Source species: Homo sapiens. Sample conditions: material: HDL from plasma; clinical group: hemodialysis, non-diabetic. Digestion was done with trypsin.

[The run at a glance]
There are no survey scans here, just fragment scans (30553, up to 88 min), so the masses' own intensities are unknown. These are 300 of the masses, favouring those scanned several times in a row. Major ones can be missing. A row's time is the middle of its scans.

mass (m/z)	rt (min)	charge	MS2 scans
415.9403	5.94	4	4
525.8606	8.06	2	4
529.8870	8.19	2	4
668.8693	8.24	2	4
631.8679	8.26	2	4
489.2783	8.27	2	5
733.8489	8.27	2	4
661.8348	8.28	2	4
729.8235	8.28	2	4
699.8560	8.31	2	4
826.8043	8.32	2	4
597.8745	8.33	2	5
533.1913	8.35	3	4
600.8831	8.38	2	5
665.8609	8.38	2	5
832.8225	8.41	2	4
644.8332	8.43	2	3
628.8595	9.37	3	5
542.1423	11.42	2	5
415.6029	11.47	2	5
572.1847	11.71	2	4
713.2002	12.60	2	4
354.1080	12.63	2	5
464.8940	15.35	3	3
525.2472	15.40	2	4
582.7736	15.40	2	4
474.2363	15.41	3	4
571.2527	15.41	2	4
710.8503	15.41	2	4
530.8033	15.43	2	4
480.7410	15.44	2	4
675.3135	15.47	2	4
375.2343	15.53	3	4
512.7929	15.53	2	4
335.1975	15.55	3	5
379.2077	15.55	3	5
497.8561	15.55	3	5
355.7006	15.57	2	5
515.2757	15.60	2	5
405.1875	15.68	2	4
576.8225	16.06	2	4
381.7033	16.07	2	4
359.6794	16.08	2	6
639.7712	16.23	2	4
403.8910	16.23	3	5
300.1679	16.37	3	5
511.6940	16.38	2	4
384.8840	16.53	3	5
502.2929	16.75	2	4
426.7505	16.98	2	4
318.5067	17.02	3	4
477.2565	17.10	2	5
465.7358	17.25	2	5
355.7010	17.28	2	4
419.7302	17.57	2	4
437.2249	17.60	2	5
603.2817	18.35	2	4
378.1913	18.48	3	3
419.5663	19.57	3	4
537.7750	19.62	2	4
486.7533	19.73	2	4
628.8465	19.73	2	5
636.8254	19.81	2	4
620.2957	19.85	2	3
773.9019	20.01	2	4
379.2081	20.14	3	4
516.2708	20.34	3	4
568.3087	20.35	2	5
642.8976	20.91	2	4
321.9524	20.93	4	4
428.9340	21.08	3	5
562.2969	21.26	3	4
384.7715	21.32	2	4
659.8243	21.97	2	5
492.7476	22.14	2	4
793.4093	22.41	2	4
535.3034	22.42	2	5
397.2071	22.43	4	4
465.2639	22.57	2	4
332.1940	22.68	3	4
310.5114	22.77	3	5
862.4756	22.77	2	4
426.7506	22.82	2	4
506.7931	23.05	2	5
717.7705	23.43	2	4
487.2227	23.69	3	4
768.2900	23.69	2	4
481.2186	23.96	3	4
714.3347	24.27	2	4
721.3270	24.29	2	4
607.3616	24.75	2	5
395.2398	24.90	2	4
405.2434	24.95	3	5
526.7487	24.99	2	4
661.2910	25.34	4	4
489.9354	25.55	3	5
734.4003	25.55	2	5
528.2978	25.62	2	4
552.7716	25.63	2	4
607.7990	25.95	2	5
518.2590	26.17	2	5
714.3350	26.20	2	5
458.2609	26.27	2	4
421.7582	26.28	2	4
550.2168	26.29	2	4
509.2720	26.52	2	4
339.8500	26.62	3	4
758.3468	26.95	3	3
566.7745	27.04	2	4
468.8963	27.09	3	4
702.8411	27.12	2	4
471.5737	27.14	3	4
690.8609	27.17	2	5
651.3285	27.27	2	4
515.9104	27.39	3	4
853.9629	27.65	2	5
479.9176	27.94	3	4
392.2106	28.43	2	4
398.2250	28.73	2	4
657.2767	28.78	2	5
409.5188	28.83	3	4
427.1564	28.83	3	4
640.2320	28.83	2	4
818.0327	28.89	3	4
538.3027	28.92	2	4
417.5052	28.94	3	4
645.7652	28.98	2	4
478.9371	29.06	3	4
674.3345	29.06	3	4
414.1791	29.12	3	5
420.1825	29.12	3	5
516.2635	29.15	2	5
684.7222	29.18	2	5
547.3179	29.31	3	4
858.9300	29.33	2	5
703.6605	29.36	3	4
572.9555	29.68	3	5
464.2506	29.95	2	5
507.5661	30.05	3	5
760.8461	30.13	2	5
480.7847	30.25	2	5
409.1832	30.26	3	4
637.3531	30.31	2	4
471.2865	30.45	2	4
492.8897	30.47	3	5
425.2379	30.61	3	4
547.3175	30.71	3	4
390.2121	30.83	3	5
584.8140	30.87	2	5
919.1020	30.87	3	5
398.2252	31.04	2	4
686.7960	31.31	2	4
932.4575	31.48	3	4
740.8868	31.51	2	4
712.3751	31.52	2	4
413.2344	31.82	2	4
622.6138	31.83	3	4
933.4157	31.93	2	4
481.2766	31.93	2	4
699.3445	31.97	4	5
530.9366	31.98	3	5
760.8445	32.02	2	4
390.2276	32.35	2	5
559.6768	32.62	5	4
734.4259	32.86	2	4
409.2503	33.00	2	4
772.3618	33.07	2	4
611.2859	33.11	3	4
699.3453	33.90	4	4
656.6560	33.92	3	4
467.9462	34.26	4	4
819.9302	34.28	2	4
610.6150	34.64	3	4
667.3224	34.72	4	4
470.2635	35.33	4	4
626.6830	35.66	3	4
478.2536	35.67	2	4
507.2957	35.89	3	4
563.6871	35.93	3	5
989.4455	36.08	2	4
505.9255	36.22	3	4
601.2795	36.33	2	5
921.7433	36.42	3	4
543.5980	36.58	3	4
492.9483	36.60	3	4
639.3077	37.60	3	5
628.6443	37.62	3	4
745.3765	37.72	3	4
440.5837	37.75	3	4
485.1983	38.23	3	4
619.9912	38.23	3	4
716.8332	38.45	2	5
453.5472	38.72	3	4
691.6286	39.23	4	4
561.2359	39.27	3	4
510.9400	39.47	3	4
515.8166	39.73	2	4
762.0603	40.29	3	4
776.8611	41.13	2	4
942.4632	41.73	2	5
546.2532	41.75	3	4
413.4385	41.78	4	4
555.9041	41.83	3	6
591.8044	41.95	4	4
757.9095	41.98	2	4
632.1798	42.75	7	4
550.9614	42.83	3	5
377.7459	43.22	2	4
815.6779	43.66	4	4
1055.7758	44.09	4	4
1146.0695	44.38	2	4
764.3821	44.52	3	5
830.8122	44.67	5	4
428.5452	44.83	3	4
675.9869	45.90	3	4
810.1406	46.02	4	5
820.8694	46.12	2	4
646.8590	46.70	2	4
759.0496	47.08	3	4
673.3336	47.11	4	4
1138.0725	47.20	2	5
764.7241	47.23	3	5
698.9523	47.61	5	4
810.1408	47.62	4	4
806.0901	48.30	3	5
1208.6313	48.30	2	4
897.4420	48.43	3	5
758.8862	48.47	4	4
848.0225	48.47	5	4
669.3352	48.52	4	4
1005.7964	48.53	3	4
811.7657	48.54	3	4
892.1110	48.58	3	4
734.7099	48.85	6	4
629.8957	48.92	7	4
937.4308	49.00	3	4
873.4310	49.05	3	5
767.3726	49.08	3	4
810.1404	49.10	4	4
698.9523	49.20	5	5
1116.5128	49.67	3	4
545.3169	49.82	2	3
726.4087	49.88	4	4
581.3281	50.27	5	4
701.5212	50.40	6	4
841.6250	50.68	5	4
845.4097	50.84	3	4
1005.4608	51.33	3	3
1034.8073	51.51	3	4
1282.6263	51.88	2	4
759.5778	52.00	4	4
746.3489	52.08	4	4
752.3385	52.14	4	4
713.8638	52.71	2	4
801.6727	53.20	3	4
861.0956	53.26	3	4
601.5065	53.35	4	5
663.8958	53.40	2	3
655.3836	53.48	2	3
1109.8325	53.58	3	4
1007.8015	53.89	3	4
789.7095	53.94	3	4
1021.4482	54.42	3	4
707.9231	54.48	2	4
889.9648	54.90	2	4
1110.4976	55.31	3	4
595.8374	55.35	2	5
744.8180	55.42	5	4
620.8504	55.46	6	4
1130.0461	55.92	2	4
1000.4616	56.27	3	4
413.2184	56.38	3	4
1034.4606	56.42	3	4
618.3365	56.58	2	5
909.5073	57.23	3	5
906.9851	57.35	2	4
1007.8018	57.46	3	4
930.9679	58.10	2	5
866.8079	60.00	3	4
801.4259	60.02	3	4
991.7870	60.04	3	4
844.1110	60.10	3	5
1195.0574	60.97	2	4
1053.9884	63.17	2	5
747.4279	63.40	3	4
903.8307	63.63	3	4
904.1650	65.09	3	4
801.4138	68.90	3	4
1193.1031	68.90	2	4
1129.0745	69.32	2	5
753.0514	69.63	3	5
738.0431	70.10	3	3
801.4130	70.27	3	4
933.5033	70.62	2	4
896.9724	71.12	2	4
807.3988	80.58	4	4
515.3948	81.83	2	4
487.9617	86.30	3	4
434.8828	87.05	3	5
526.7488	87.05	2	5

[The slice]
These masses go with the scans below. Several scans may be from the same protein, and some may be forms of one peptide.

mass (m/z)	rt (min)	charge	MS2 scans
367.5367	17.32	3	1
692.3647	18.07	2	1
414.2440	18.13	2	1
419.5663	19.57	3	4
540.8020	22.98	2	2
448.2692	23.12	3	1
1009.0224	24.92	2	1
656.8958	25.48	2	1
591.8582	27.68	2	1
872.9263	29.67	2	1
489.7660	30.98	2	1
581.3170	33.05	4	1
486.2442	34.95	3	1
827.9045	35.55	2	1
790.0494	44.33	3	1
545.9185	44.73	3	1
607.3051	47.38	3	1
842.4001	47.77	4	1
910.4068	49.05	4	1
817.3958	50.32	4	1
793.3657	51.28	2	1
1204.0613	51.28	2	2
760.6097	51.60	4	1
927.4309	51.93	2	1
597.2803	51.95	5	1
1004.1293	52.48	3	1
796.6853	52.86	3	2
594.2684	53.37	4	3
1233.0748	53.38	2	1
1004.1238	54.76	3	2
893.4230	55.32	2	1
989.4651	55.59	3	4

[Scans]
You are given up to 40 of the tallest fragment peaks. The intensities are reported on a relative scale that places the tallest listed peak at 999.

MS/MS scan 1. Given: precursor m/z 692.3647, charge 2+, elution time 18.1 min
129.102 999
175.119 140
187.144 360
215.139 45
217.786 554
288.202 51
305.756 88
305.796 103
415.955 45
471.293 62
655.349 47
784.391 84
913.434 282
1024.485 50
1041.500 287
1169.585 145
Labelled peaks: 175.119 -> y1+ +R | 288.202 -> y2+ +I | 655.349 -> y5+ +ETH | 784.391 -> y6+ +E | 913.434 -> y7+ +E | 1041.500 -> y8+ +Q | 1169.585 -> y9+ +K | 215.139 -> b2+ +TL | 471.293 -> b4+ +KQ | 187.144 -> a2+
Candidate: TLKQEEETHIR
Match confidence: 0.99

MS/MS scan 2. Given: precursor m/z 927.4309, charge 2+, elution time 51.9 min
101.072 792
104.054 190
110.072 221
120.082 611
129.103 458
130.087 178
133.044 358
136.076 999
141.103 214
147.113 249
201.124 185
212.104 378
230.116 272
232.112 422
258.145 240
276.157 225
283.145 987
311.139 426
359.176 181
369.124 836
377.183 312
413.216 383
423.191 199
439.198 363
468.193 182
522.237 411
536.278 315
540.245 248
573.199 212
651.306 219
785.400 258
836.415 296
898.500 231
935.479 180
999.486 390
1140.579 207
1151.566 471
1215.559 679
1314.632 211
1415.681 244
Labelled peaks: 147.113 -> y1+ +K | 276.157 -> y2+ +E | 423.191 -> y3+ +M[+15.9949] | 536.278 -> y4+ +L | 651.306 -> y5+ +D | 836.415 -> y7+ +GK | 999.486 -> y8+ +Y | 1215.559 -> y10+ +TD | 1314.632 -> y11+ +V | 1415.681 -> y12+ +T | 311.139 -> b2+ +YF | 439.198 -> b3+ +Q | 540.245 -> b4+ +T | 129.103 -> y1-H2O+ | 130.087 -> y1-NH3+ | 258.145 -> y2-H2O+ | 935.479 -> y8-CH4SO+ | 1151.566 -> y10-CH4SO+ | 522.237 -> b4-H2O+ | 283.145 -> a2+ | 201.124 -> internal-TV | 212.104 -> internal-QT-H2O | 230.116 -> internal-QT | 377.183 -> internal-FQT | 101.072 -> immonium Q | 104.054 -> immonium M | 120.082 -> immonium F | 136.076 -> immonium Y
Candidate: YFQTVTDYGKDLM[+15.9949]EK
Match confidence: 0.99

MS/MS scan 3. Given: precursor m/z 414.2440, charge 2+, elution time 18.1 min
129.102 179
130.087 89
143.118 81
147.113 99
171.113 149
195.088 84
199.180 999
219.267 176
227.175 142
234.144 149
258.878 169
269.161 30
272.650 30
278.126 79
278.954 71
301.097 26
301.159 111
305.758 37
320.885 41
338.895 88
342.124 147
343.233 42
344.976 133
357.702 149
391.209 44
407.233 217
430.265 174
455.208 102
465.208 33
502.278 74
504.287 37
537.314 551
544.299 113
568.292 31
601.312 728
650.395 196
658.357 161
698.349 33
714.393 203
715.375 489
Labelled peaks: 147.113 -> y1+ +K | 407.233 -> y3+ +M[+15.9949]L | 544.299 -> y4+ +H | 272.650 -> y4++ | 601.312 -> y5+ +G | 301.159 -> y5++ | 714.393 -> y6+ +I | 357.702 -> y6++ | 227.175 -> b2+ +II | 568.292 -> b5+ +GHM[+15.9949] | 129.102 -> y1-H2O+ | 130.087 -> y1-NH3+ | 343.233 -> y3-CH4SO+ | 537.314 -> y5-CH4SO+ | 269.161 -> y5-CH4SO++ | 650.395 -> y6-CH4SO+ | 199.180 -> a2+ | 143.118 -> internal-IG-CO | 171.113 -> internal-IG | 195.088 -> internal-GH | 342.124 -> internal-GHM[+15.9949] | 455.208 -> internal-IGHM[+15.9949]
Candidate: IIGHM[+15.9949]LK
Match confidence: 0.99

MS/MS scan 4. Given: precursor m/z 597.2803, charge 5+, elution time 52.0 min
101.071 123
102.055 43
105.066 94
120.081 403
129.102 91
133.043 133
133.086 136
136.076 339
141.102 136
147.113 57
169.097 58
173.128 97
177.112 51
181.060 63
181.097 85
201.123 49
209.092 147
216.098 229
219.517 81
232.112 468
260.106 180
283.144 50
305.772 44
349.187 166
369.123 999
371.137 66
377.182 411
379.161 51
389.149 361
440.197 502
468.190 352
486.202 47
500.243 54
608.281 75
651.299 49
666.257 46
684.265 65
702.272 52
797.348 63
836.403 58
Against scan 2, this peptide measures about 1128.52 Da heavier. Shared peaks include scan 2's y1+, y5+ and y7+.
Labelled peaks: 147.113 -> y1+ +K | 651.299 -> y5+ | 836.403 -> y7+ +GK | 500.243 -> y8++ +Y | 608.281 -> y10++ +TD | 486.202 -> b4+ | 702.272 -> b6+ +ES | 129.102 -> y1-H2O+ | 209.092 -> b2-H2O+ | 369.123 -> b3-H2O+ | 468.190 -> b4-H2O+ | 684.265 -> b6-H2O+ | 797.348 -> b7-H2O+ | 102.055 -> a1+ | 173.128 -> internal-SL-CO | 201.123 -> internal-SL | 216.098 -> internal-SQ | 232.112 -> internal-C[+57.0215]V-CO | 260.106 -> internal-C[+57.0215]V | 349.187 -> internal-YGK | 371.137 -> internal-C[+57.0215]VE-H2O | 377.182 -> internal-FQT | 379.161 -> internal-SQY | 389.149 -> internal-C[+57.0215]VE | 101.071 -> immonium Q | 120.081 -> immonium F | 133.043 -> immonium C(cam) | 136.076 -> immonium Y
Candidate: EPC[+57.0215]VESLVSQYFQTVTDYGKDLM[+15.9949]EK
Match confidence: 0.90

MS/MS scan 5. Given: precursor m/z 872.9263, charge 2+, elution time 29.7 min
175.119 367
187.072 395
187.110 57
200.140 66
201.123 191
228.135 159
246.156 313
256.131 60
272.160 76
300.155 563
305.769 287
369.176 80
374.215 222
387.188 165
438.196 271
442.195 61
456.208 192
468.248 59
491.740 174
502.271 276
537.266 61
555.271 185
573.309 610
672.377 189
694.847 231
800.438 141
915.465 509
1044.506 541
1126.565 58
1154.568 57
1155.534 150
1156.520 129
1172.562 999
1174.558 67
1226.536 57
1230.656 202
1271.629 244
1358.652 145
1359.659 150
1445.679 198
Labelled peaks: 175.119 -> y1+ +R | 246.156 -> y2+ +A | 374.215 -> y3+ +Q | 502.271 -> y4+ +Q | 573.309 -> y5+ +A | 672.377 -> y6+ +V | 800.438 -> y7+ +Q | 915.465 -> y8+ +S[+27.9949] | 1044.506 -> y9+ +E | 1271.629 -> y11+ +VQ | 1358.652 -> y12+ +S | 1445.679 -> y13+ +S | 187.072 -> b2+ +DA | 300.155 -> b3+ +L | 387.188 -> b4+ +S | 1154.568 -> y10-H2O+ | 369.176 -> b4-H2O+ | 456.208 -> b5-H2O+ | 555.271 -> b6-H2O+ | 272.160 -> a3+ | 187.110 -> internal-SV | 200.140 -> internal-VQ-CO | 201.123 -> internal-LS | 228.135 -> internal-VQ | 1359.659 -> y12+ iso1
Candidate: DALSSVQES[+27.9949]QVAQQAR
Match confidence: 0.90

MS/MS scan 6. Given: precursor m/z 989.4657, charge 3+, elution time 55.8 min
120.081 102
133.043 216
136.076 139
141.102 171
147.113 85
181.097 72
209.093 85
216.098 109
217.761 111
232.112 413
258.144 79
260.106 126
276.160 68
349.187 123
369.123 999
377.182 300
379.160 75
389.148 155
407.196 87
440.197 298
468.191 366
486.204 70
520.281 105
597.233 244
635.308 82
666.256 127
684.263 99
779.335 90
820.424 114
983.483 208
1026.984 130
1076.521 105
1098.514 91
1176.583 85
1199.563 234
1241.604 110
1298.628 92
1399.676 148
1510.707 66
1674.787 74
Relative to scan 4, the neutral mass is about 15.99 Da lighter. The peaks in common include scan 4's b4+ and y1+. Moved by the same mass: that scan's y5+ to 635.308, y7+ to 820.424.
Labelled peaks: 147.113 -> y1+ +K | 407.196 -> y3+ +ME | 520.281 -> y4+ +L | 635.308 -> y5+ +D | 820.424 -> y7+ +GK | 983.483 -> y8+ +Y | 1098.514 -> y9+ +D | 1199.563 -> y10+ +T | 1298.628 -> y11+ +V | 1399.676 -> y12+ +T | 1026.984 -> y17++ | 1076.521 -> y18++ +V | 1176.583 -> y20++ +SL | 486.204 -> b4+ | 258.144 -> y2-H2O+ | 1510.707 -> y13-NH3+ | 209.093 -> b2-H2O+ | 369.123 -> b3-H2O+ | 468.191 -> b4-H2O+ | 597.233 -> b5-H2O+ | 684.263 -> b6-H2O+ | 216.098 -> internal-SQ | 232.112 -> internal-C[+57.0215]V-CO | 260.106 -> internal-C[+57.0215]V | 349.187 -> internal-YGK | 377.182 -> internal-FQT | 379.160 -> internal-SQY | 389.148 -> internal-C[+57.0215]VE | 120.081 -> immonium F | 133.043 -> immonium C(cam) | 136.076 -> immonium Y
Candidate: EPC[+57.0215]VESLVSQYFQTVTDYGKDLMEK
Match confidence: 0.99

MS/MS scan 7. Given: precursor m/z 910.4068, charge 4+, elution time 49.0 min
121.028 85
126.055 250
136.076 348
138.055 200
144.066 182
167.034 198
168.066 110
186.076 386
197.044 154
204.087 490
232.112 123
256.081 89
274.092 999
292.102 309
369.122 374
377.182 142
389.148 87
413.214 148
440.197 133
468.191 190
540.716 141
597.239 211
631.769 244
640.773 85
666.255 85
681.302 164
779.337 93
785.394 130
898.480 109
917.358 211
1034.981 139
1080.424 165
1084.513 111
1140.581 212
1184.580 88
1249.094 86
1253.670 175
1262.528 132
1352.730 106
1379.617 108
Labelled peaks: none made
Candidate: no reliable match

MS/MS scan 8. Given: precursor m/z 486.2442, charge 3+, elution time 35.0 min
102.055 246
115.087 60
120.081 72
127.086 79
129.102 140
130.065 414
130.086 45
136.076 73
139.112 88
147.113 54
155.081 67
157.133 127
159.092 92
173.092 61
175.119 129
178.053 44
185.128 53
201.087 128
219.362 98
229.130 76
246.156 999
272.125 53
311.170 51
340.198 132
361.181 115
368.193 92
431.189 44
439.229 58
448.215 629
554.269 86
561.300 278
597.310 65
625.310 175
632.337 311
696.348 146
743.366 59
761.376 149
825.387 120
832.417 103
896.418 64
Labelled peaks: 175.119 -> y1+ +R | 246.156 -> y2+ +A | 361.181 -> y3+ +N[+0.9840] | 448.215 -> y4+ +S | 561.300 -> y5+ +I | 155.081 -> b2+ +GP | 896.418 -> b10+ | 229.130 -> y2-NH3+ | 431.189 -> y4-NH3+ | 127.086 -> a2+ | 173.092 -> internal-AE-CO | 201.087 -> internal-AE | 272.125 -> internal-AAE | 102.055 -> immonium E | 159.092 -> immonium W
Candidate: GPGGAWAAEVISN[+0.9840]AR
Match confidence: 0.90

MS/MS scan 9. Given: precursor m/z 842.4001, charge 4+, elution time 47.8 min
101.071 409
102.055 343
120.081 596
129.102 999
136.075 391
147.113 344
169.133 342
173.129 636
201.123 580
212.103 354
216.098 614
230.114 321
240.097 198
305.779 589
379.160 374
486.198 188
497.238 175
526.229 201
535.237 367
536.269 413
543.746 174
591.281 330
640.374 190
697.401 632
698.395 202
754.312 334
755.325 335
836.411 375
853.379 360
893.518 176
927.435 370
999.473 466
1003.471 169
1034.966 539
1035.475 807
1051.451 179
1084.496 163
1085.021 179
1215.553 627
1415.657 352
Labelled peaks: 147.113 -> y1+ +K | 212.103 -> y3++ +M[+15.9949]E | 536.269 -> y4+ +L | 836.411 -> y7+ +GKD | 1215.553 -> y10+ +TDY | 1415.657 -> y12+ +TV | 927.435 -> y15++ +YFQ | 1034.966 -> y17++ +SQ | 1084.496 -> y18++ +V | 999.473 -> b8+ | 543.746 -> b9++ +S | 129.102 -> y1-H2O+ | 497.238 -> b4-NH3+ | 754.312 -> b6-NH3+ | 853.379 -> b7-NH3+ | 535.237 -> b9-NH3++ | 591.281 -> b10-H2O++ | 101.071 -> a1+ | 173.129 -> internal-SL-CO | 201.123 -> internal-SL | 216.098 -> internal-SQ | 230.114 -> internal-QT | 379.160 -> internal-SQY | 486.198 -> internal-EPC[+57.0215]V | 526.229 -> internal-SQYF | 102.055 -> immonium E | 120.081 -> immonium F | 136.075 -> immonium Y | 1035.475 -> y17++ iso1
Candidate: QAK[+57.0215]EPC[+57.0215]VESLVSQYFQTVTDYGKDLM[+15.9949]EK
Match confidence: 0.15
Also possible: QAKE[+57.0215]PC[+57.0215]VESLVSQYFQTVTDYGKDLM[+15.9949]EK, 0.10; [+57.0215]-QAKEPC[+57.0215]VESLVSQYFQTVTDYGKDLM[+15.9949]EK, 0.10
The site of the modification is ambiguous.

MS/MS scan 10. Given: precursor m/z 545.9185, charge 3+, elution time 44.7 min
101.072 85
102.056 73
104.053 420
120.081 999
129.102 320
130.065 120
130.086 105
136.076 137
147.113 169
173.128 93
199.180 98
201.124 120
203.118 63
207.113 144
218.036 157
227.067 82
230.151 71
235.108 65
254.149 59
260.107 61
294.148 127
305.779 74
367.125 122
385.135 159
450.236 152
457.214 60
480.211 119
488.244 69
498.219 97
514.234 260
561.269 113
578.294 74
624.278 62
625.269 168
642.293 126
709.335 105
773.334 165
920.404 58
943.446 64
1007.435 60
Labelled peaks: 147.113 -> y1+ +K | 294.148 -> y2+ +M[+15.9949] | 457.214 -> y3+ +Y | 514.234 -> y4+ +G | 642.293 -> y5+ +Q | 773.334 -> y6+ +M | 920.404 -> y7+ +F | 1007.435 -> y8+ +S | 129.102 -> y1-H2O+ | 130.086 -> y1-NH3+ | 230.151 -> y2-CH4SO+ | 450.236 -> y4-CH4SO+ | 578.294 -> y5-CH4SO+ | 625.269 -> y5-NH3+ | 709.335 -> y6-CH4SO+ | 227.067 -> b2-H2O+ | 385.135 -> b4-H2O+ | 498.219 -> b5-H2O+ | 102.056 -> a1+ | 173.128 -> internal-SL-CO | 201.124 -> internal-SL | 207.113 -> internal-SF-CO | 235.108 -> internal-SF | 260.107 -> internal-MQ | 101.072 -> immonium Q | 104.053 -> immonium M | 120.081 -> immonium F | 136.076 -> immonium Y
Candidate: EDASLLSFMQGYM[+15.9949]K
Match confidence: 0.99

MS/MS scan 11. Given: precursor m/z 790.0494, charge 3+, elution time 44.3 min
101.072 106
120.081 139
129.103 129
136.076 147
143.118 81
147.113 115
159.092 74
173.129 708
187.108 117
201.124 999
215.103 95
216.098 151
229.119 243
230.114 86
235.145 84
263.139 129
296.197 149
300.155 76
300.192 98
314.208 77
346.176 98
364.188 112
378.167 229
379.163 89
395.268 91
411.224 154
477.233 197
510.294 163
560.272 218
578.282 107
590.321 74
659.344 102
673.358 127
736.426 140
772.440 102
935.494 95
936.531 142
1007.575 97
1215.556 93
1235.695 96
Labelled peaks: 147.113 -> y1+ +K | 1215.556 -> y10+ | 201.124 -> b2+ +SL | 300.192 -> b3+ +V | 129.103 -> y1-H2O+ | 173.129 -> a2+ | 379.163 -> internal-SQY | 101.072 -> immonium Q | 120.081 -> immonium F | 136.076 -> immonium Y
Candidate: SLVSQYFQTVTDYGKDLM[+15.9949]EK
Match confidence: 0.60

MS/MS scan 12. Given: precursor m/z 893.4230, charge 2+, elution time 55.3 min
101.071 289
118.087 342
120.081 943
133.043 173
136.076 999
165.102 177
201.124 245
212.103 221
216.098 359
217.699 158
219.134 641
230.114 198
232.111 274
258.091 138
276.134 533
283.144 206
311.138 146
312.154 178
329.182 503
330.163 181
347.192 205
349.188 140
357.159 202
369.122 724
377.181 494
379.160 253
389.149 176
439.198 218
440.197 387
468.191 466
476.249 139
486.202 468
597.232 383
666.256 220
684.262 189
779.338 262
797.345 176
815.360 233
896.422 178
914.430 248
Against scan 6, this peptide measures about 1180.54 Da lighter. Recurring here: that scan's b4+. Moved by the same mass: that scan's y11+ to 118.087 (y1+ here), y12+ to 219.134 (y2+ here).
Labelled peaks: 118.087 -> y1+ +V | 219.134 -> y2+ +T | 347.192 -> y3+ +Q | 486.202 -> b4+ | 815.360 -> b7+ +ESL | 914.430 -> b8+ +V | 201.124 -> y2-H2O+ | 329.182 -> y3-H2O+ | 330.163 -> y3-NH3+ | 476.249 -> y4-H2O+ | 369.122 -> b3-H2O+ | 468.191 -> b4-H2O+ | 597.232 -> b5-H2O+ | 684.262 -> b6-H2O+ | 797.345 -> b7-H2O+ | 896.422 -> b8-H2O+ | 212.103 -> internal-QT-H2O | 216.098 -> internal-SQ | 230.114 -> internal-QT | 258.091 -> internal-PC[+57.0215] | 276.134 -> internal-FQ | 283.144 -> internal-YF-CO | 311.138 -> internal-YF | 357.159 -> internal-PC[+57.0215]V | 377.181 -> internal-FQT | 379.160 -> internal-SQY | 389.149 -> internal-C[+57.0215]VE | 439.198 -> internal-QYF | 101.071 -> immonium Q | 120.081 -> immonium F | 133.043 -> immonium C(cam) | 136.076 -> immonium Y
Candidate: EPC[+57.0215]VESLVSQYFQTV
Match confidence: 0.90

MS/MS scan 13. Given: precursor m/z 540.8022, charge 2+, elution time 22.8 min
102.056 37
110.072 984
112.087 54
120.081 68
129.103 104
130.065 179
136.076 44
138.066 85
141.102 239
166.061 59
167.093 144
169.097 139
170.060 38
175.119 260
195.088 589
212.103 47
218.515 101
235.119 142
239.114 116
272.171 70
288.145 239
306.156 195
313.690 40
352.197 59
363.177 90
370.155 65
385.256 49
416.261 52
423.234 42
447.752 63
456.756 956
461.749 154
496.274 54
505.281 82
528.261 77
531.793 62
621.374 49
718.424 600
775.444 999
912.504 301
Labelled peaks: 175.119 -> y1+ +R | 621.374 -> y5+ | 718.424 -> y6+ +P | 775.444 -> y7+ +G | 912.504 -> y8+ +H | 456.756 -> y8++ | 505.281 -> y9++ +P | 169.097 -> b2+ +AP | 306.156 -> b3+ +H | 363.177 -> b4+ +G | 288.145 -> b3-H2O+ | 141.102 -> a2+ | 531.793 -> prec-H2O++ | 167.093 -> internal-HG-CO | 195.088 -> internal-HG | 212.103 -> internal-GPG | 235.119 -> internal-PH | 110.072 -> immonium H | 112.087 -> immonium R-NH3 | 136.076 -> immonium Y
Candidate: APHGPGLIYR
Match confidence: 0.99

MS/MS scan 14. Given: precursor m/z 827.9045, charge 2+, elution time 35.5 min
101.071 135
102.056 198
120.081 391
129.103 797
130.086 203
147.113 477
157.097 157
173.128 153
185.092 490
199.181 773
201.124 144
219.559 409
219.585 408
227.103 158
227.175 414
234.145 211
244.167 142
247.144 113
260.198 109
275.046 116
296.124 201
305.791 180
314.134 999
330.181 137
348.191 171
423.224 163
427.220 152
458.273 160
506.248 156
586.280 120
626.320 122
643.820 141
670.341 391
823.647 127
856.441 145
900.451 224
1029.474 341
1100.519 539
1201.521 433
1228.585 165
Labelled peaks: 147.113 -> y1+ +K | 423.224 -> y3+ +FE | 586.280 -> y4+ +Y | 900.451 -> y7+ +AKS[+27.9949] | 1029.474 -> y8+ +E | 1100.519 -> y9+ +A | 1228.585 -> y10+ +Q | 185.092 -> b2+ +SP | 314.134 -> b3+ +E | 427.220 -> b4+ +L | 626.320 -> b6+ +QA | 129.103 -> y1-H2O+ | 130.086 -> y1-NH3+ | 506.248 -> y8-H2O++ | 296.124 -> b3-H2O+ | 157.097 -> a2+ | 227.103 -> internal-PE | 101.071 -> immonium Q | 102.056 -> immonium E | 120.081 -> immonium F
Candidate: SPELQAEAKS[+27.9949]YFEK
Match confidence: 0.65
Also possible: SPELQAEAK[+27.9949]SYFEK, 0.25
The site of the modification is ambiguous.

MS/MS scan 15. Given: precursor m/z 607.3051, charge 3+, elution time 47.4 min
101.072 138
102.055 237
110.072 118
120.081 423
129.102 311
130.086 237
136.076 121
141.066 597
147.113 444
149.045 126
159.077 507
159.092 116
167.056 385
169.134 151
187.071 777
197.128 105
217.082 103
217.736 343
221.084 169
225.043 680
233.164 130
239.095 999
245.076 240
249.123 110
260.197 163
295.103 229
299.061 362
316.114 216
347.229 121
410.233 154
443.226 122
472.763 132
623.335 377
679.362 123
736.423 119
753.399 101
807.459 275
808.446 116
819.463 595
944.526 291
Labelled peaks: 147.113 -> y1+ +K | 260.197 -> y2+ +I | 347.229 -> y3+ +S | 623.335 -> y5+ +FE | 736.423 -> y6+ +L | 807.459 -> y7+ +A | 944.526 -> y8+ +H | 472.763 -> y8++ | 679.362 -> y11++ +LNW | 187.071 -> b2+ +AD | 316.114 -> b3+ +E | 129.102 -> y1-H2O+ | 130.086 -> y1-NH3+ | 159.077 -> a2+ | 217.082 -> internal-ES | 245.076 -> internal-DE | 102.055 -> immonium E | 110.072 -> immonium H | 120.081 -> immonium F | 159.092 -> immonium W
Candidate: ADEFLNWHALFESIK
Match confidence: 0.99

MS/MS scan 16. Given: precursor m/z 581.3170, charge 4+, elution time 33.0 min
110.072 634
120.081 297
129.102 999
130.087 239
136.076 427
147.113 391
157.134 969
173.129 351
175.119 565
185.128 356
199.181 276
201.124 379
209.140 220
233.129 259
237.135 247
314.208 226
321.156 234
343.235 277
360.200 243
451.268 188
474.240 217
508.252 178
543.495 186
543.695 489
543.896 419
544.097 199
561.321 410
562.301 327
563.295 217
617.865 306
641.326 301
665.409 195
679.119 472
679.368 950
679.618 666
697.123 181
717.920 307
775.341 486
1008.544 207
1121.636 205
Labelled peaks: 147.113 -> y1+ +K | 343.235 -> y3+ +PV | 665.409 -> y6+ +HGK | 1008.544 -> y9+ +DID | 1121.636 -> y10+ +L | 561.321 -> y10++ | 617.865 -> y11++ +I | 717.920 -> y13++ +SL | 775.341 -> b7+ | 129.102 -> y1-H2O+ | 130.087 -> y1-NH3+ | 314.208 -> internal-LSL | 110.072 -> immonium H
Candidate: AKEC[+57.0215]SQALSLILDIDHGKPVK
Match confidence: 0.90

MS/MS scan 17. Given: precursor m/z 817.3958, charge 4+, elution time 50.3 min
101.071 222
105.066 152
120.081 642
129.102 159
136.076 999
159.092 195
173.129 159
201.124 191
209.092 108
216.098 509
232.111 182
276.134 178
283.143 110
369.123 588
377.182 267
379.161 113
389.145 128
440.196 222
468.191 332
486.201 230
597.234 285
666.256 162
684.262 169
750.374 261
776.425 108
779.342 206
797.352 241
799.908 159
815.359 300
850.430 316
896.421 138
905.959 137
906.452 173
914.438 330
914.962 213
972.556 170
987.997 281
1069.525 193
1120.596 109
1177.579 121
Labelled peaks: 1120.596 -> y9+ | 750.374 -> y12++ +TDY | 799.908 -> y13++ +V | 850.430 -> y14++ +T | 987.997 -> y16++ +FQ | 1069.525 -> y17++ +Y | 486.201 -> b4+ | 815.359 -> b7+ +ESL | 914.438 -> b8+ +V | 129.102 -> y1-H2O+ | 209.092 -> b2-H2O+ | 369.123 -> b3-H2O+ | 468.191 -> b4-H2O+ | 597.234 -> b5-H2O+ | 684.262 -> b6-H2O+ | 797.352 -> b7-H2O+ | 896.421 -> b8-H2O+ | 173.129 -> internal-SL-CO | 201.124 -> internal-SL | 216.098 -> internal-SQ | 276.134 -> internal-FQ | 377.182 -> internal-FQT | 379.161 -> internal-SQY | 389.145 -> internal-C[+57.0215]VE | 101.071 -> immonium Q | 120.081 -> immonium F | 136.076 -> immonium Y
Candidate: EPC[+57.0215]VESLVSQYFQTVTDYGKDLM[+15.9949]EK[+57.0215]VK
Match confidence: 0.10
Also possible: EPC[+57.0215]VESLVSQYFQTVTDYGK[+57.0215]DLM[+15.9949]EKVK, 0.10; EPC[+57.0215]VESLVSQYFQTVTDYGKDLM[+15.9949]E[+57.0215]KVK, 0.10; EPC[+57.0215]VESLVSQYFQTVTDYGKD[+57.0215]LM[+15.9949]EKVK, 0.05
The site of the modification is ambiguous.

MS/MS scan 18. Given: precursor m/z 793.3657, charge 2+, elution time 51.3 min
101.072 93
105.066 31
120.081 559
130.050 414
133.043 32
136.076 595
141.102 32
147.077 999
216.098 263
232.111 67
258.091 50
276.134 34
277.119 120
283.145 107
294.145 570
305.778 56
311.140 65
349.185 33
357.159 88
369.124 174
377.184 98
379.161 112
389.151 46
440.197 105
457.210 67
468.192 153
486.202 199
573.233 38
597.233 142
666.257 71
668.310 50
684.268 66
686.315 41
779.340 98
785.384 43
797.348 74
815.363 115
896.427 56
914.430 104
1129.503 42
Relative to scan 12, the neutral mass is about 200.11 Da lighter. Shared peaks include that scan's b4+, b7+ and b8+. Moved by the same mass: that scan's y3+ to 147.077 (y1+ here).
Labelled peaks: 147.077 -> y1+ +Q | 294.145 -> y2+ +F | 457.210 -> y3+ +Y | 486.202 -> b4+ | 815.363 -> b7+ +ESL | 914.430 -> b8+ +V | 130.050 -> y1-NH3+ | 276.134 -> y2-H2O+ | 277.119 -> y2-NH3+ | 369.124 -> b3-H2O+ | 468.192 -> b4-H2O+ | 597.233 -> b5-H2O+ | 684.268 -> b6-H2O+ | 797.348 -> b7-H2O+ | 896.427 -> b8-H2O+ | 216.098 -> internal-SQ | 258.091 -> internal-PC[+57.0215] | 283.145 -> internal-YF-CO | 311.140 -> internal-YF | 357.159 -> internal-PC[+57.0215]V | 379.161 -> internal-SQY | 389.151 -> internal-C[+57.0215]VE | 573.233 -> internal-PC[+57.0215]VES | 686.315 -> internal-PC[+57.0215]VESL | 101.072 -> immonium Q | 120.081 -> immonium F | 133.043 -> immonium C(cam) | 136.076 -> immonium Y
Candidate: EPC[+57.0215]VESLVSQYFQ
Match confidence: 0.99

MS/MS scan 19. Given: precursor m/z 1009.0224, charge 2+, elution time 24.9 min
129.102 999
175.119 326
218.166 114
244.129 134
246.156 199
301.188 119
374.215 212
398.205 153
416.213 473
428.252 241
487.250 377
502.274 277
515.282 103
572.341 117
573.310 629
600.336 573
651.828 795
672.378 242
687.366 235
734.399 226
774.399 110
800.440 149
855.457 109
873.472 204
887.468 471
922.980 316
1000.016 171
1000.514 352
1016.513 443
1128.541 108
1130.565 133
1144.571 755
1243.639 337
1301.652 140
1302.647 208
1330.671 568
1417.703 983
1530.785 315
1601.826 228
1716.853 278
Relative to scan 5, the neutral mass is about 272.19 Da heavier. Recurring here: that scan's y1+, y2+, y3+, y4+, y5+, y6+ and y7+.
Labelled peaks: 175.119 -> y1+ +R | 246.156 -> y2+ +A | 374.215 -> y3+ +Q | 502.274 -> y4+ +Q | 573.310 -> y5+ +A | 672.378 -> y6+ +V | 800.440 -> y7+ +Q | 887.468 -> y8+ +S | 1016.513 -> y9+ +E | 1144.571 -> y10+ +Q | 1243.639 -> y11+ +V | 1330.671 -> y12+ +S | 1417.703 -> y13+ +S | 1530.785 -> y14+ +L | 1601.826 -> y15+ +A | 1716.853 -> y16+ +D | 922.980 -> y17++ +K | 301.188 -> b3+ +TAK | 416.213 -> b4+ +D | 487.250 -> b5+ +A | 600.336 -> b6+ +L | 687.366 -> b7+ +S | 774.399 -> b8+ +S | 873.472 -> b9+ +V | 1130.565 -> b11+ +QE | 398.205 -> b4-H2O+ | 855.457 -> b9-H2O+ | 572.341 -> a6+ | 1000.016 -> prec-H2O++ | 1000.514 -> prec-NH3++ | 244.129 -> internal-KD | 428.252 -> internal-KDAL
Candidate: TAKDALSSVQESQVAQQAR
Match confidence: 0.99

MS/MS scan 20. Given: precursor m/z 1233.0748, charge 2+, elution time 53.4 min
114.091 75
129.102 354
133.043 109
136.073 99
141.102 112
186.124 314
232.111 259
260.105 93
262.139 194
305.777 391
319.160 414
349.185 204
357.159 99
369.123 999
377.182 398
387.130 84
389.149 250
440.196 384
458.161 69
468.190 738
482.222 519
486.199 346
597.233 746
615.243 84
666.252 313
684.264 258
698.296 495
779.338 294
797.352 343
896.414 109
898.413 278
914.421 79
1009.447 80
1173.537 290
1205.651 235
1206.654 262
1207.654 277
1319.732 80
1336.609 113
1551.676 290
Against scan 18, this peptide measures about 879.42 Da heavier. The peaks in common include scan 18's b4+ and b8+. Shifted by that mass: that scan's y2+ to 1173.537 (y10+ here), y3+ to 1336.609 (y11+ here).
Labelled peaks: 262.139 -> y2+ +KD | 319.160 -> y3+ +G | 482.222 -> y4+ +Y | 698.296 -> y6+ +TD | 898.413 -> y8+ +TV | 1173.537 -> y10+ +FQ | 1336.609 -> y11+ +Y | 1551.676 -> y13+ +SQ | 387.130 -> b3+ +EPC[+57.0215] | 486.199 -> b4+ +V | 615.243 -> b5+ +E | 914.421 -> b8+ +SLV | 1009.447 -> y9-NH3+ | 369.123 -> b3-H2O+ | 468.190 -> b4-H2O+ | 597.233 -> b5-H2O+ | 684.264 -> b6-H2O+ | 896.414 -> b8-H2O+ | 186.124 -> internal-GK | 232.111 -> internal-C[+57.0215]V-CO | 260.105 -> internal-C[+57.0215]V | 349.185 -> internal-YGK | 357.159 -> internal-PC[+57.0215]V | 377.182 -> internal-FQT | 389.149 -> internal-C[+57.0215]VE | 133.043 -> immonium C(cam) | 136.073 -> immonium Y
Candidate: EPC[+57.0215]VESLVSQYFQTVTDYGKD
Match confidence: 0.90

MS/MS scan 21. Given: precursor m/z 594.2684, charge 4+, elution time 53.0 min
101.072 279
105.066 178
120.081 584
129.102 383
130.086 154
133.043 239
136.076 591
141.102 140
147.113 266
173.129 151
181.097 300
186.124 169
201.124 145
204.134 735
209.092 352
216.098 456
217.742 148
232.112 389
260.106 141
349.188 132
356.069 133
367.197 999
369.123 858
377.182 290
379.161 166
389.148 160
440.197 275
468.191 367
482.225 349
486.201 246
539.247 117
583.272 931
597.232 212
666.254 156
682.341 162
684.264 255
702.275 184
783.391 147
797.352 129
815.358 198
Labelled peaks: none made
Candidate: unknown

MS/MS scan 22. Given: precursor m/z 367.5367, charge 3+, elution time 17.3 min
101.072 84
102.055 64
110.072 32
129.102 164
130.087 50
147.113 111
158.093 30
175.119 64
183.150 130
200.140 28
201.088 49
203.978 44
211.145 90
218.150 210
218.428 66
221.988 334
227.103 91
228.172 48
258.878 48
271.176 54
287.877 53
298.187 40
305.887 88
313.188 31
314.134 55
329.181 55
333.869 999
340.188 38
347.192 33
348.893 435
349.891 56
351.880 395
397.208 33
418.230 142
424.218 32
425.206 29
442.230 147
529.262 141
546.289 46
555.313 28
Labelled peaks: 147.113 -> y1+ +K | 218.150 -> y2+ +A | 347.192 -> y3+ +E | 418.230 -> y4+ +A | 546.289 -> y5+ +Q | 313.188 -> b3+ +KSP | 442.230 -> b4+ +E | 555.313 -> b5+ +L | 129.102 -> y1-H2O+ | 130.087 -> y1-NH3+ | 200.140 -> y2-H2O+ | 329.181 -> y3-H2O+ | 529.262 -> y5-NH3+ | 424.218 -> b4-H2O+ | 425.206 -> b4-NH3+ | 314.134 -> internal-SPE | 340.188 -> internal-PEL | 101.072 -> immonium Q | 102.055 -> immonium E
Candidate: KSPELQAEAK
Match confidence: 0.99

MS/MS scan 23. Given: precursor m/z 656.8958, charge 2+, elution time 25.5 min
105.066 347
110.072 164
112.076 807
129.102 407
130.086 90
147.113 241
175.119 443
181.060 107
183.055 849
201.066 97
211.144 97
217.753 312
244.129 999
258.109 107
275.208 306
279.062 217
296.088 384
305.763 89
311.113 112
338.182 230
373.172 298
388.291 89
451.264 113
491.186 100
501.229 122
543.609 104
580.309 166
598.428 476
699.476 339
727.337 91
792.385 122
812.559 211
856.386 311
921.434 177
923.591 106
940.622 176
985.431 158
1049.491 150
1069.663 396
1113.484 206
Labelled peaks: 147.113 -> y1+ +K | 275.208 -> y2+ +K | 388.291 -> y3+ +I | 598.428 -> y5+ +PL | 699.476 -> y6+ +T | 812.559 -> y7+ +L | 940.622 -> y8+ +Q | 1069.663 -> y9+ +E | 244.129 -> b2+ +SK[+27.9949] | 373.172 -> b3+ +E | 501.229 -> b4+ +Q | 129.102 -> y1-H2O+ | 130.086 -> y1-NH3+ | 923.591 -> y8-NH3+
Candidate: SK[+27.9949]EQLTPLIKK
Match confidence: 0.35
Also possible: [+27.9949]-SKEQLTPLIKK, 0.30; S[+27.9949]KEQLTPLIKK, 0.25
The site of the modification is ambiguous.

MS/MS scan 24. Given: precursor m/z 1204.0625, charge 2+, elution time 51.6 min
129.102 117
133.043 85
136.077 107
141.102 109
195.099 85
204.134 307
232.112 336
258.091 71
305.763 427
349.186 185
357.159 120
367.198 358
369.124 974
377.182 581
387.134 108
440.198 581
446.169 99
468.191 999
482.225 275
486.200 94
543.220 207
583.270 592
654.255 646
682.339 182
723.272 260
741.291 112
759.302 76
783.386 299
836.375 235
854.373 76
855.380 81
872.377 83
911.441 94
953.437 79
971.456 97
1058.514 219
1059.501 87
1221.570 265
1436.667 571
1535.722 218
Labelled peaks: 204.134 -> y2+ +GK | 367.198 -> y3+ +Y | 482.225 -> y4+ +D | 583.270 -> y5+ +T | 682.339 -> y6+ +V | 783.386 -> y7+ +T | 911.441 -> y8+ +Q | 1058.514 -> y9+ +F | 1221.570 -> y10+ +Y | 1436.667 -> y12+ +SQ | 1535.722 -> y13+ +V | 387.134 -> b3+ +EPC[+57.0215] | 486.200 -> b4+ +V | 759.302 -> b6+ +E[+57.0215]S | 872.377 -> b7+ +L | 971.456 -> b8+ +V | 129.102 -> y1-H2O+ | 349.186 -> y3-H2O+ | 369.124 -> b3-H2O+ | 468.191 -> b4-H2O+ | 654.255 -> b5-H2O+ | 741.291 -> b6-H2O+ | 854.373 -> b7-H2O+ | 953.437 -> b8-H2O+ | 258.091 -> internal-PC[+57.0215] | 357.159 -> internal-PC[+57.0215]V | 377.182 -> internal-FQT | 446.169 -> internal-C[+57.0215]VE[+57.0215] | 543.220 -> internal-PC[+57.0215]VE[+57.0215] | 133.043 -> immonium C(cam) | 136.077 -> immonium Y | 855.380 -> b7-H2O+ iso1
Candidate: EPC[+57.0215]VE[+57.0215]SLVSQYFQTVTDYGK
Match confidence: 0.75

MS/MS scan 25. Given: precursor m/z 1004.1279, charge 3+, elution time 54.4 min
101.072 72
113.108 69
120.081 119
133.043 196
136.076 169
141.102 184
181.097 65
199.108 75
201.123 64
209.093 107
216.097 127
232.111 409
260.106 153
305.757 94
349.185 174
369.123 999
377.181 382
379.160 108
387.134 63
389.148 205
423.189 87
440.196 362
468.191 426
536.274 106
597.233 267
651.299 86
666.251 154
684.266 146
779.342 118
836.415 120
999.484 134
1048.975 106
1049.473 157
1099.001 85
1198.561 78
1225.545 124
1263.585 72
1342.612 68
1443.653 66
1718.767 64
Labelled peaks: 423.189 -> y3+ +M[+15.9949]EK | 536.274 -> y4+ +L | 651.299 -> y5+ +D | 836.415 -> y7+ +GK | 999.484 -> y8+ +Y | 1342.612 -> y11+ +VT[+27.9949]D | 1443.653 -> y12+ +T | 1718.767 -> y14+ +FQ | 1048.975 -> y17++ +SQY | 1198.561 -> y20++ +SLV | 387.134 -> b3+ +EPC[+57.0215] | 1225.545 -> y10-H2O+ | 209.093 -> b2-H2O+ | 369.123 -> b3-H2O+ | 468.191 -> b4-H2O+ | 597.233 -> b5-H2O+ | 684.266 -> b6-H2O+ | 199.108 -> a2+ | 201.123 -> internal-SL | 216.097 -> internal-SQ | 232.111 -> internal-C[+57.0215]V-CO | 260.106 -> internal-C[+57.0215]V | 349.185 -> internal-YGK | 377.181 -> internal-FQT | 379.160 -> internal-SQY | 389.148 -> internal-C[+57.0215]VE | 101.072 -> immonium Q | 120.081 -> immonium F | 133.043 -> immonium C(cam) | 136.076 -> immonium Y | 1049.473 -> y17++ iso1
Candidate: EPC[+57.0215]VESLVSQYFQTVT[+27.9949]DYGKDLM[+15.9949]EK
Match confidence: 0.35

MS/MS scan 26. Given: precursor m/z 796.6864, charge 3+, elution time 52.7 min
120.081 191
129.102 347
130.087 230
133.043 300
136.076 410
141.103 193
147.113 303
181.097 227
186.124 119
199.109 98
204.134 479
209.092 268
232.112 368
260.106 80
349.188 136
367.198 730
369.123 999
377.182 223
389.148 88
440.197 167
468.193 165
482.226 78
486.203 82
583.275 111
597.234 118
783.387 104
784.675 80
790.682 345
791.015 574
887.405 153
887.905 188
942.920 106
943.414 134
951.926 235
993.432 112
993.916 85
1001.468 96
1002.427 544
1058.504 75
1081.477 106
Labelled peaks: none made
Candidate: no reliable match

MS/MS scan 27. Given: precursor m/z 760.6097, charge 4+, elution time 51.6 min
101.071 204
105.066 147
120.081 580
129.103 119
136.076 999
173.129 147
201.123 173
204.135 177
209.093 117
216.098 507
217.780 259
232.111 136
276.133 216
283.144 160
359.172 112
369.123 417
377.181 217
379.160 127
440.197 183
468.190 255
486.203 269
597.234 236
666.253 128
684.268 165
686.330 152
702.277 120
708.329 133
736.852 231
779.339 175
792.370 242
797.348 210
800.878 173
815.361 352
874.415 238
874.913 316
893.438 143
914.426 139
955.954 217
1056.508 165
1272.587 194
Labelled peaks: 708.329 -> y5+ | 893.438 -> y7+ +GK | 1056.508 -> y8+ +Y | 1272.587 -> y10+ +TD | 686.330 -> y11++ +V | 736.852 -> y12++ +T | 800.878 -> y13++ +Q | 874.415 -> y14++ +F | 955.954 -> y15++ +Y | 486.203 -> b4+ | 702.277 -> b6+ +ES | 815.361 -> b7+ +L | 914.426 -> b8+ +V | 129.103 -> y1-H2O+ | 792.370 -> y13-NH3++ | 209.093 -> b2-H2O+ | 369.123 -> b3-H2O+ | 468.190 -> b4-H2O+ | 597.234 -> b5-H2O+ | 684.268 -> b6-H2O+ | 797.348 -> b7-H2O+ | 173.129 -> internal-SL-CO | 201.123 -> internal-SL | 216.098 -> internal-SQ | 276.133 -> internal-FQ | 359.172 -> internal-FQT-H2O | 377.181 -> internal-FQT | 379.160 -> internal-SQY | 101.071 -> immonium Q | 120.081 -> immonium F | 136.076 -> immonium Y | 874.913 -> y14++ iso1
Candidate: EPC[+57.0215]VESLVSQYFQTVTDYGKDLM[+15.9949]E[+57.0215]K
Match confidence: 0.20
Also possible: EPC[+57.0215]VESLVSQYFQTVTDYGKD[+57.0215]LM[+15.9949]EK, 0.15
The site of the modification is ambiguous.

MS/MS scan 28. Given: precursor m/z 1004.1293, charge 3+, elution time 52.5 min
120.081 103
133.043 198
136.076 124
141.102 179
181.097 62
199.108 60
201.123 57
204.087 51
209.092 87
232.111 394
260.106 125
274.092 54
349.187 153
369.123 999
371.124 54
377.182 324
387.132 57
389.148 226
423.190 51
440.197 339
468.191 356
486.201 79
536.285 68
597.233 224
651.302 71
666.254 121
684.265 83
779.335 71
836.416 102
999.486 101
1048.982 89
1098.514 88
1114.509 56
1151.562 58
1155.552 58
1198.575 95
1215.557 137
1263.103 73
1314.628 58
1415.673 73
Against scan 4, this peptide measures about 28.00 Da heavier. The peaks in common include scan 4's b4+, y5+ and y7+.
Labelled peaks: 423.190 -> y3+ +M[+15.9949]EK | 536.285 -> y4+ +L | 651.302 -> y5+ +D | 836.416 -> y7+ +GK | 999.486 -> y8+ +Y | 1114.509 -> y9+ +D | 1215.557 -> y10+ +T | 1314.628 -> y11+ +V | 1415.673 -> y12+ +T | 1048.982 -> y17++ | 1098.514 -> y18++ +V | 1198.575 -> y20++ +SL | 1263.103 -> y21++ +E | 387.132 -> b3+ +EPC[+57.0215] | 486.201 -> b4+ +V | 1151.562 -> y10-CH4SO+ | 209.092 -> b2-H2O+ | 369.123 -> b3-H2O+ | 468.191 -> b4-H2O+ | 597.233 -> b5-H2O+ | 684.265 -> b6-H2O+ | 199.108 -> a2+ | 201.123 -> internal-SL | 232.111 -> internal-C[+57.0215]V-CO | 260.106 -> internal-C[+57.0215]V | 349.187 -> internal-YGK | 377.182 -> internal-FQT | 389.148 -> internal-C[+57.0215]VE | 120.081 -> immonium F | 133.043 -> immonium C(cam) | 136.076 -> immonium Y
Candidate: EPC[+57.0215]VESLVS[+27.9949]QYFQTVTDYGKDLM[+15.9949]EK
Match confidence: 0.80

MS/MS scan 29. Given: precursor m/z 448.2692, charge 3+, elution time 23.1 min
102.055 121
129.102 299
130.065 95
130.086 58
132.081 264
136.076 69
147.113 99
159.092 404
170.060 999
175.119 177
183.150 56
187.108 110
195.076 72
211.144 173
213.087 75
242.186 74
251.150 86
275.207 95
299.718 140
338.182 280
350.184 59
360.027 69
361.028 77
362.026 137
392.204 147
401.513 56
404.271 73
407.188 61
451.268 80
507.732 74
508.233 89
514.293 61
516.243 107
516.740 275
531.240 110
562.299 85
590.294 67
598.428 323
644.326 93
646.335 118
Labelled peaks: 147.113 -> y1+ +K | 275.207 -> y2+ +K | 598.428 -> y5+ +PLI | 299.718 -> y5++ | 531.240 -> b4+ | 644.326 -> b5+ +L | 129.102 -> y1-H2O+ | 130.086 -> y1-NH3+ | 102.055 -> immonium E
Candidate: SK[+58.0055]EQLTPLIKK
Match confidence: 0.70

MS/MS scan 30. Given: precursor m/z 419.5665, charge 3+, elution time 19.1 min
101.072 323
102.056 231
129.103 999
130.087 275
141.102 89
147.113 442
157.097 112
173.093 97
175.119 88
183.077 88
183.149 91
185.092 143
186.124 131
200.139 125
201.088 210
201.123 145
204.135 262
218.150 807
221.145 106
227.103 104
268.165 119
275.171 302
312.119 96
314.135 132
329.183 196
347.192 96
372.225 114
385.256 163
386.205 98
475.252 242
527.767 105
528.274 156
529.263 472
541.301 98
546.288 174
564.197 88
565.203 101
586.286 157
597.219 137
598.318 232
Labelled peaks: none made
Candidate: no peptide assigned

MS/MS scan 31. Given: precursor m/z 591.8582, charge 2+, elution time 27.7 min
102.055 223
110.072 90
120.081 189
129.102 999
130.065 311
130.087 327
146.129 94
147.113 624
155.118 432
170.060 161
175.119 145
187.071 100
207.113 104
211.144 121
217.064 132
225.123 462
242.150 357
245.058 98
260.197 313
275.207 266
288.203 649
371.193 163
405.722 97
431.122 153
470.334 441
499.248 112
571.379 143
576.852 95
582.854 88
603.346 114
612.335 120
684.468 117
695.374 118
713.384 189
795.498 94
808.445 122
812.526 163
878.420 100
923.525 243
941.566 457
Labelled peaks: 147.113 -> y1+ +K | 260.197 -> y2+ +I | 470.334 -> y4+ +PL | 571.379 -> y5+ +T | 684.468 -> y6+ +L | 812.526 -> y7+ +Q | 941.566 -> y8+ +E | 242.150 -> b2+ +[+26.0157]-SK | 371.193 -> b3+ +E | 499.248 -> b4+ +Q | 612.335 -> b5+ +L | 713.384 -> b6+ +T | 405.722 -> b7++ +P | 923.525 -> b8+ +L | 129.102 -> y1-H2O+ | 130.087 -> y1-NH3+ | 795.498 -> y7-NH3+ | 225.123 -> b2-NH3+ | 695.374 -> b6-H2O+ | 582.854 -> prec-H2O++ | 211.144 -> internal-PL | 102.055 -> immonium E
Candidate: [+26.0157]-SKEQLTPLIK
Match confidence: 0.80

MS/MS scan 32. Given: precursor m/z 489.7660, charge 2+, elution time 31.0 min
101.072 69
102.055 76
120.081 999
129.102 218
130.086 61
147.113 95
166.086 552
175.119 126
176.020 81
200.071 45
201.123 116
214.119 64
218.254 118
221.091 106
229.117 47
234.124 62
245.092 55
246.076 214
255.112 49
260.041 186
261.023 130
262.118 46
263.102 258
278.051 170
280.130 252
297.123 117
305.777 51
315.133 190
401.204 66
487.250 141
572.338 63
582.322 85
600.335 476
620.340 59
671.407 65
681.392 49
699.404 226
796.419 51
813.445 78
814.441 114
Labelled peaks: 166.086 -> y1+ +F | 280.130 -> y2+ +N | 487.250 -> b5+ | 600.335 -> b6+ +L | 699.404 -> b7+ +V | 813.445 -> b8+ +N | 262.118 -> y2-H2O+ | 263.102 -> y2-NH3+ | 582.322 -> b6-H2O+ | 681.392 -> b7-H2O+ | 796.419 -> b8-NH3+ | 572.338 -> a6+ | 671.407 -> a7+ | 214.119 -> internal-VN | 401.204 -> internal-GTEL | 102.055 -> immonium E | 120.081 -> immonium F
Candidate: KAGTELVNF
Match confidence: 0.99

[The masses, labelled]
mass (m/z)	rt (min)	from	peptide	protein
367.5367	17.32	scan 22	KSPELQAEAK	APOA2
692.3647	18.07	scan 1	TLKQEEETHIR	PLA2G7
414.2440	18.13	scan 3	IIGHM[+15.9949]LK	PLA2G7
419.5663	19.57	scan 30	not assigned	-
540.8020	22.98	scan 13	APHGPGLIYR	AHSG
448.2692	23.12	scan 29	SK[+58.0055]EQLTPLIKK (uncertain)	APOA2, if the peptide is right
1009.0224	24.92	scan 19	TAKDALSSVQESQVAQQAR	APOC3
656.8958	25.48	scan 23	SK[+27.9949]EQLTPLIKK (site uncertain)	APOA2
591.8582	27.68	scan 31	[+26.0157]-SKEQLTPLIK (uncertain)	APOA2, if the peptide is right
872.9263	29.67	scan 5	DALSSVQES[+27.9949]QVAQQAR	APOC3
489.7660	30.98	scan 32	KAGTELVNF	APOA2
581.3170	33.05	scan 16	AKEC[+57.0215]SQALSLILDIDHGKPVK	PLA2G7
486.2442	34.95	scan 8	GPGGAWAAEVISN[+0.9840]AR	SAA2
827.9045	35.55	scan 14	SPELQAEAKS[+27.9949]YFEK (site uncertain)	APOA2
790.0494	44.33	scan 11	SLVSQYFQTVTDYGKDLM[+15.9949]EK (uncertain)	APOA2, if the peptide is right
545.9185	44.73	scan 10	EDASLLSFMQGYM[+15.9949]K	APOC3
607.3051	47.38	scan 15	ADEFLNWHALFESIK	KRTDAP (or a close relative)
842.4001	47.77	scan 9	QAK[+57.0215]EPC[+57.0215]VESLVSQYFQTVTDYGKDLM[+15.9949]EK (only a guess)	APOA2, if the peptide is right
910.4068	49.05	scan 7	not assigned	-
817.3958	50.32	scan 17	EPC[+57.0215]VESLVSQYFQTVTDYGKDLM[+15.9949]EK[+57.0215]VK (only a guess)	APOA2, if the peptide is right
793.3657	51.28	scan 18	EPC[+57.0215]VESLVSQYFQ	APOA2
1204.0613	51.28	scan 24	EPC[+57.0215]VE[+57.0215]SLVSQYFQTVTDYGK (uncertain)	APOA2, if the peptide is right
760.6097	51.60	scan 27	EPC[+57.0215]VESLVSQYFQTVTDYGKDLM[+15.9949]E[+57.0215]K (only a guess)	APOA2, if the peptide is right
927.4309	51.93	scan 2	YFQTVTDYGKDLM[+15.9949]EK	APOA2
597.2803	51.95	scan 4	EPC[+57.0215]VESLVSQYFQTVTDYGKDLM[+15.9949]EK	APOA2
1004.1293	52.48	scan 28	EPC[+57.0215]VESLVS[+27.9949]QYFQTVTDYGKDLM[+15.9949]EK (uncertain)	APOA2, if the peptide is right
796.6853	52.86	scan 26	not assigned	-
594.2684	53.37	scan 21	not assigned	-
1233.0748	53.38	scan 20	EPC[+57.0215]VESLVSQYFQTVTDYGKD	APOA2
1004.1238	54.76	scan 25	EPC[+57.0215]VESLVSQYFQTVT[+27.9949]DYGKDLM[+15.9949]EK (only a guess)	APOA2, if the peptide is right
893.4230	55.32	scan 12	EPC[+57.0215]VESLVSQYFQTV	APOA2
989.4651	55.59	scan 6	EPC[+57.0215]VESLVSQYFQTVTDYGKDLMEK	APOA2

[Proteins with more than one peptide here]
- Scans 1, 3 and 16: 3 peptides of Platelet-activating factor acetylhydrolase (PLA2G7, Q13093). These scans cover residues 208-218, 226-246 and 364-370 of its 441 residues.
- Scans 2, 4, 6, 12, 14, 18, 20, 22, 23 and 32: 9 peptides of Apolipoprotein A-II (APOA2, P02652). These scans cover residues 27-51 and 53-86 of its 100 residues. Scans 9, 11, 17, 24, 25, 27, 28, 29 and 31 may belong here too.
- Scans 5, 10 and 19: 3 peptides of Apolipoprotein C-III (APOC3, P02656). These scans cover residues 24-37 and 42-60 of its 99 residues.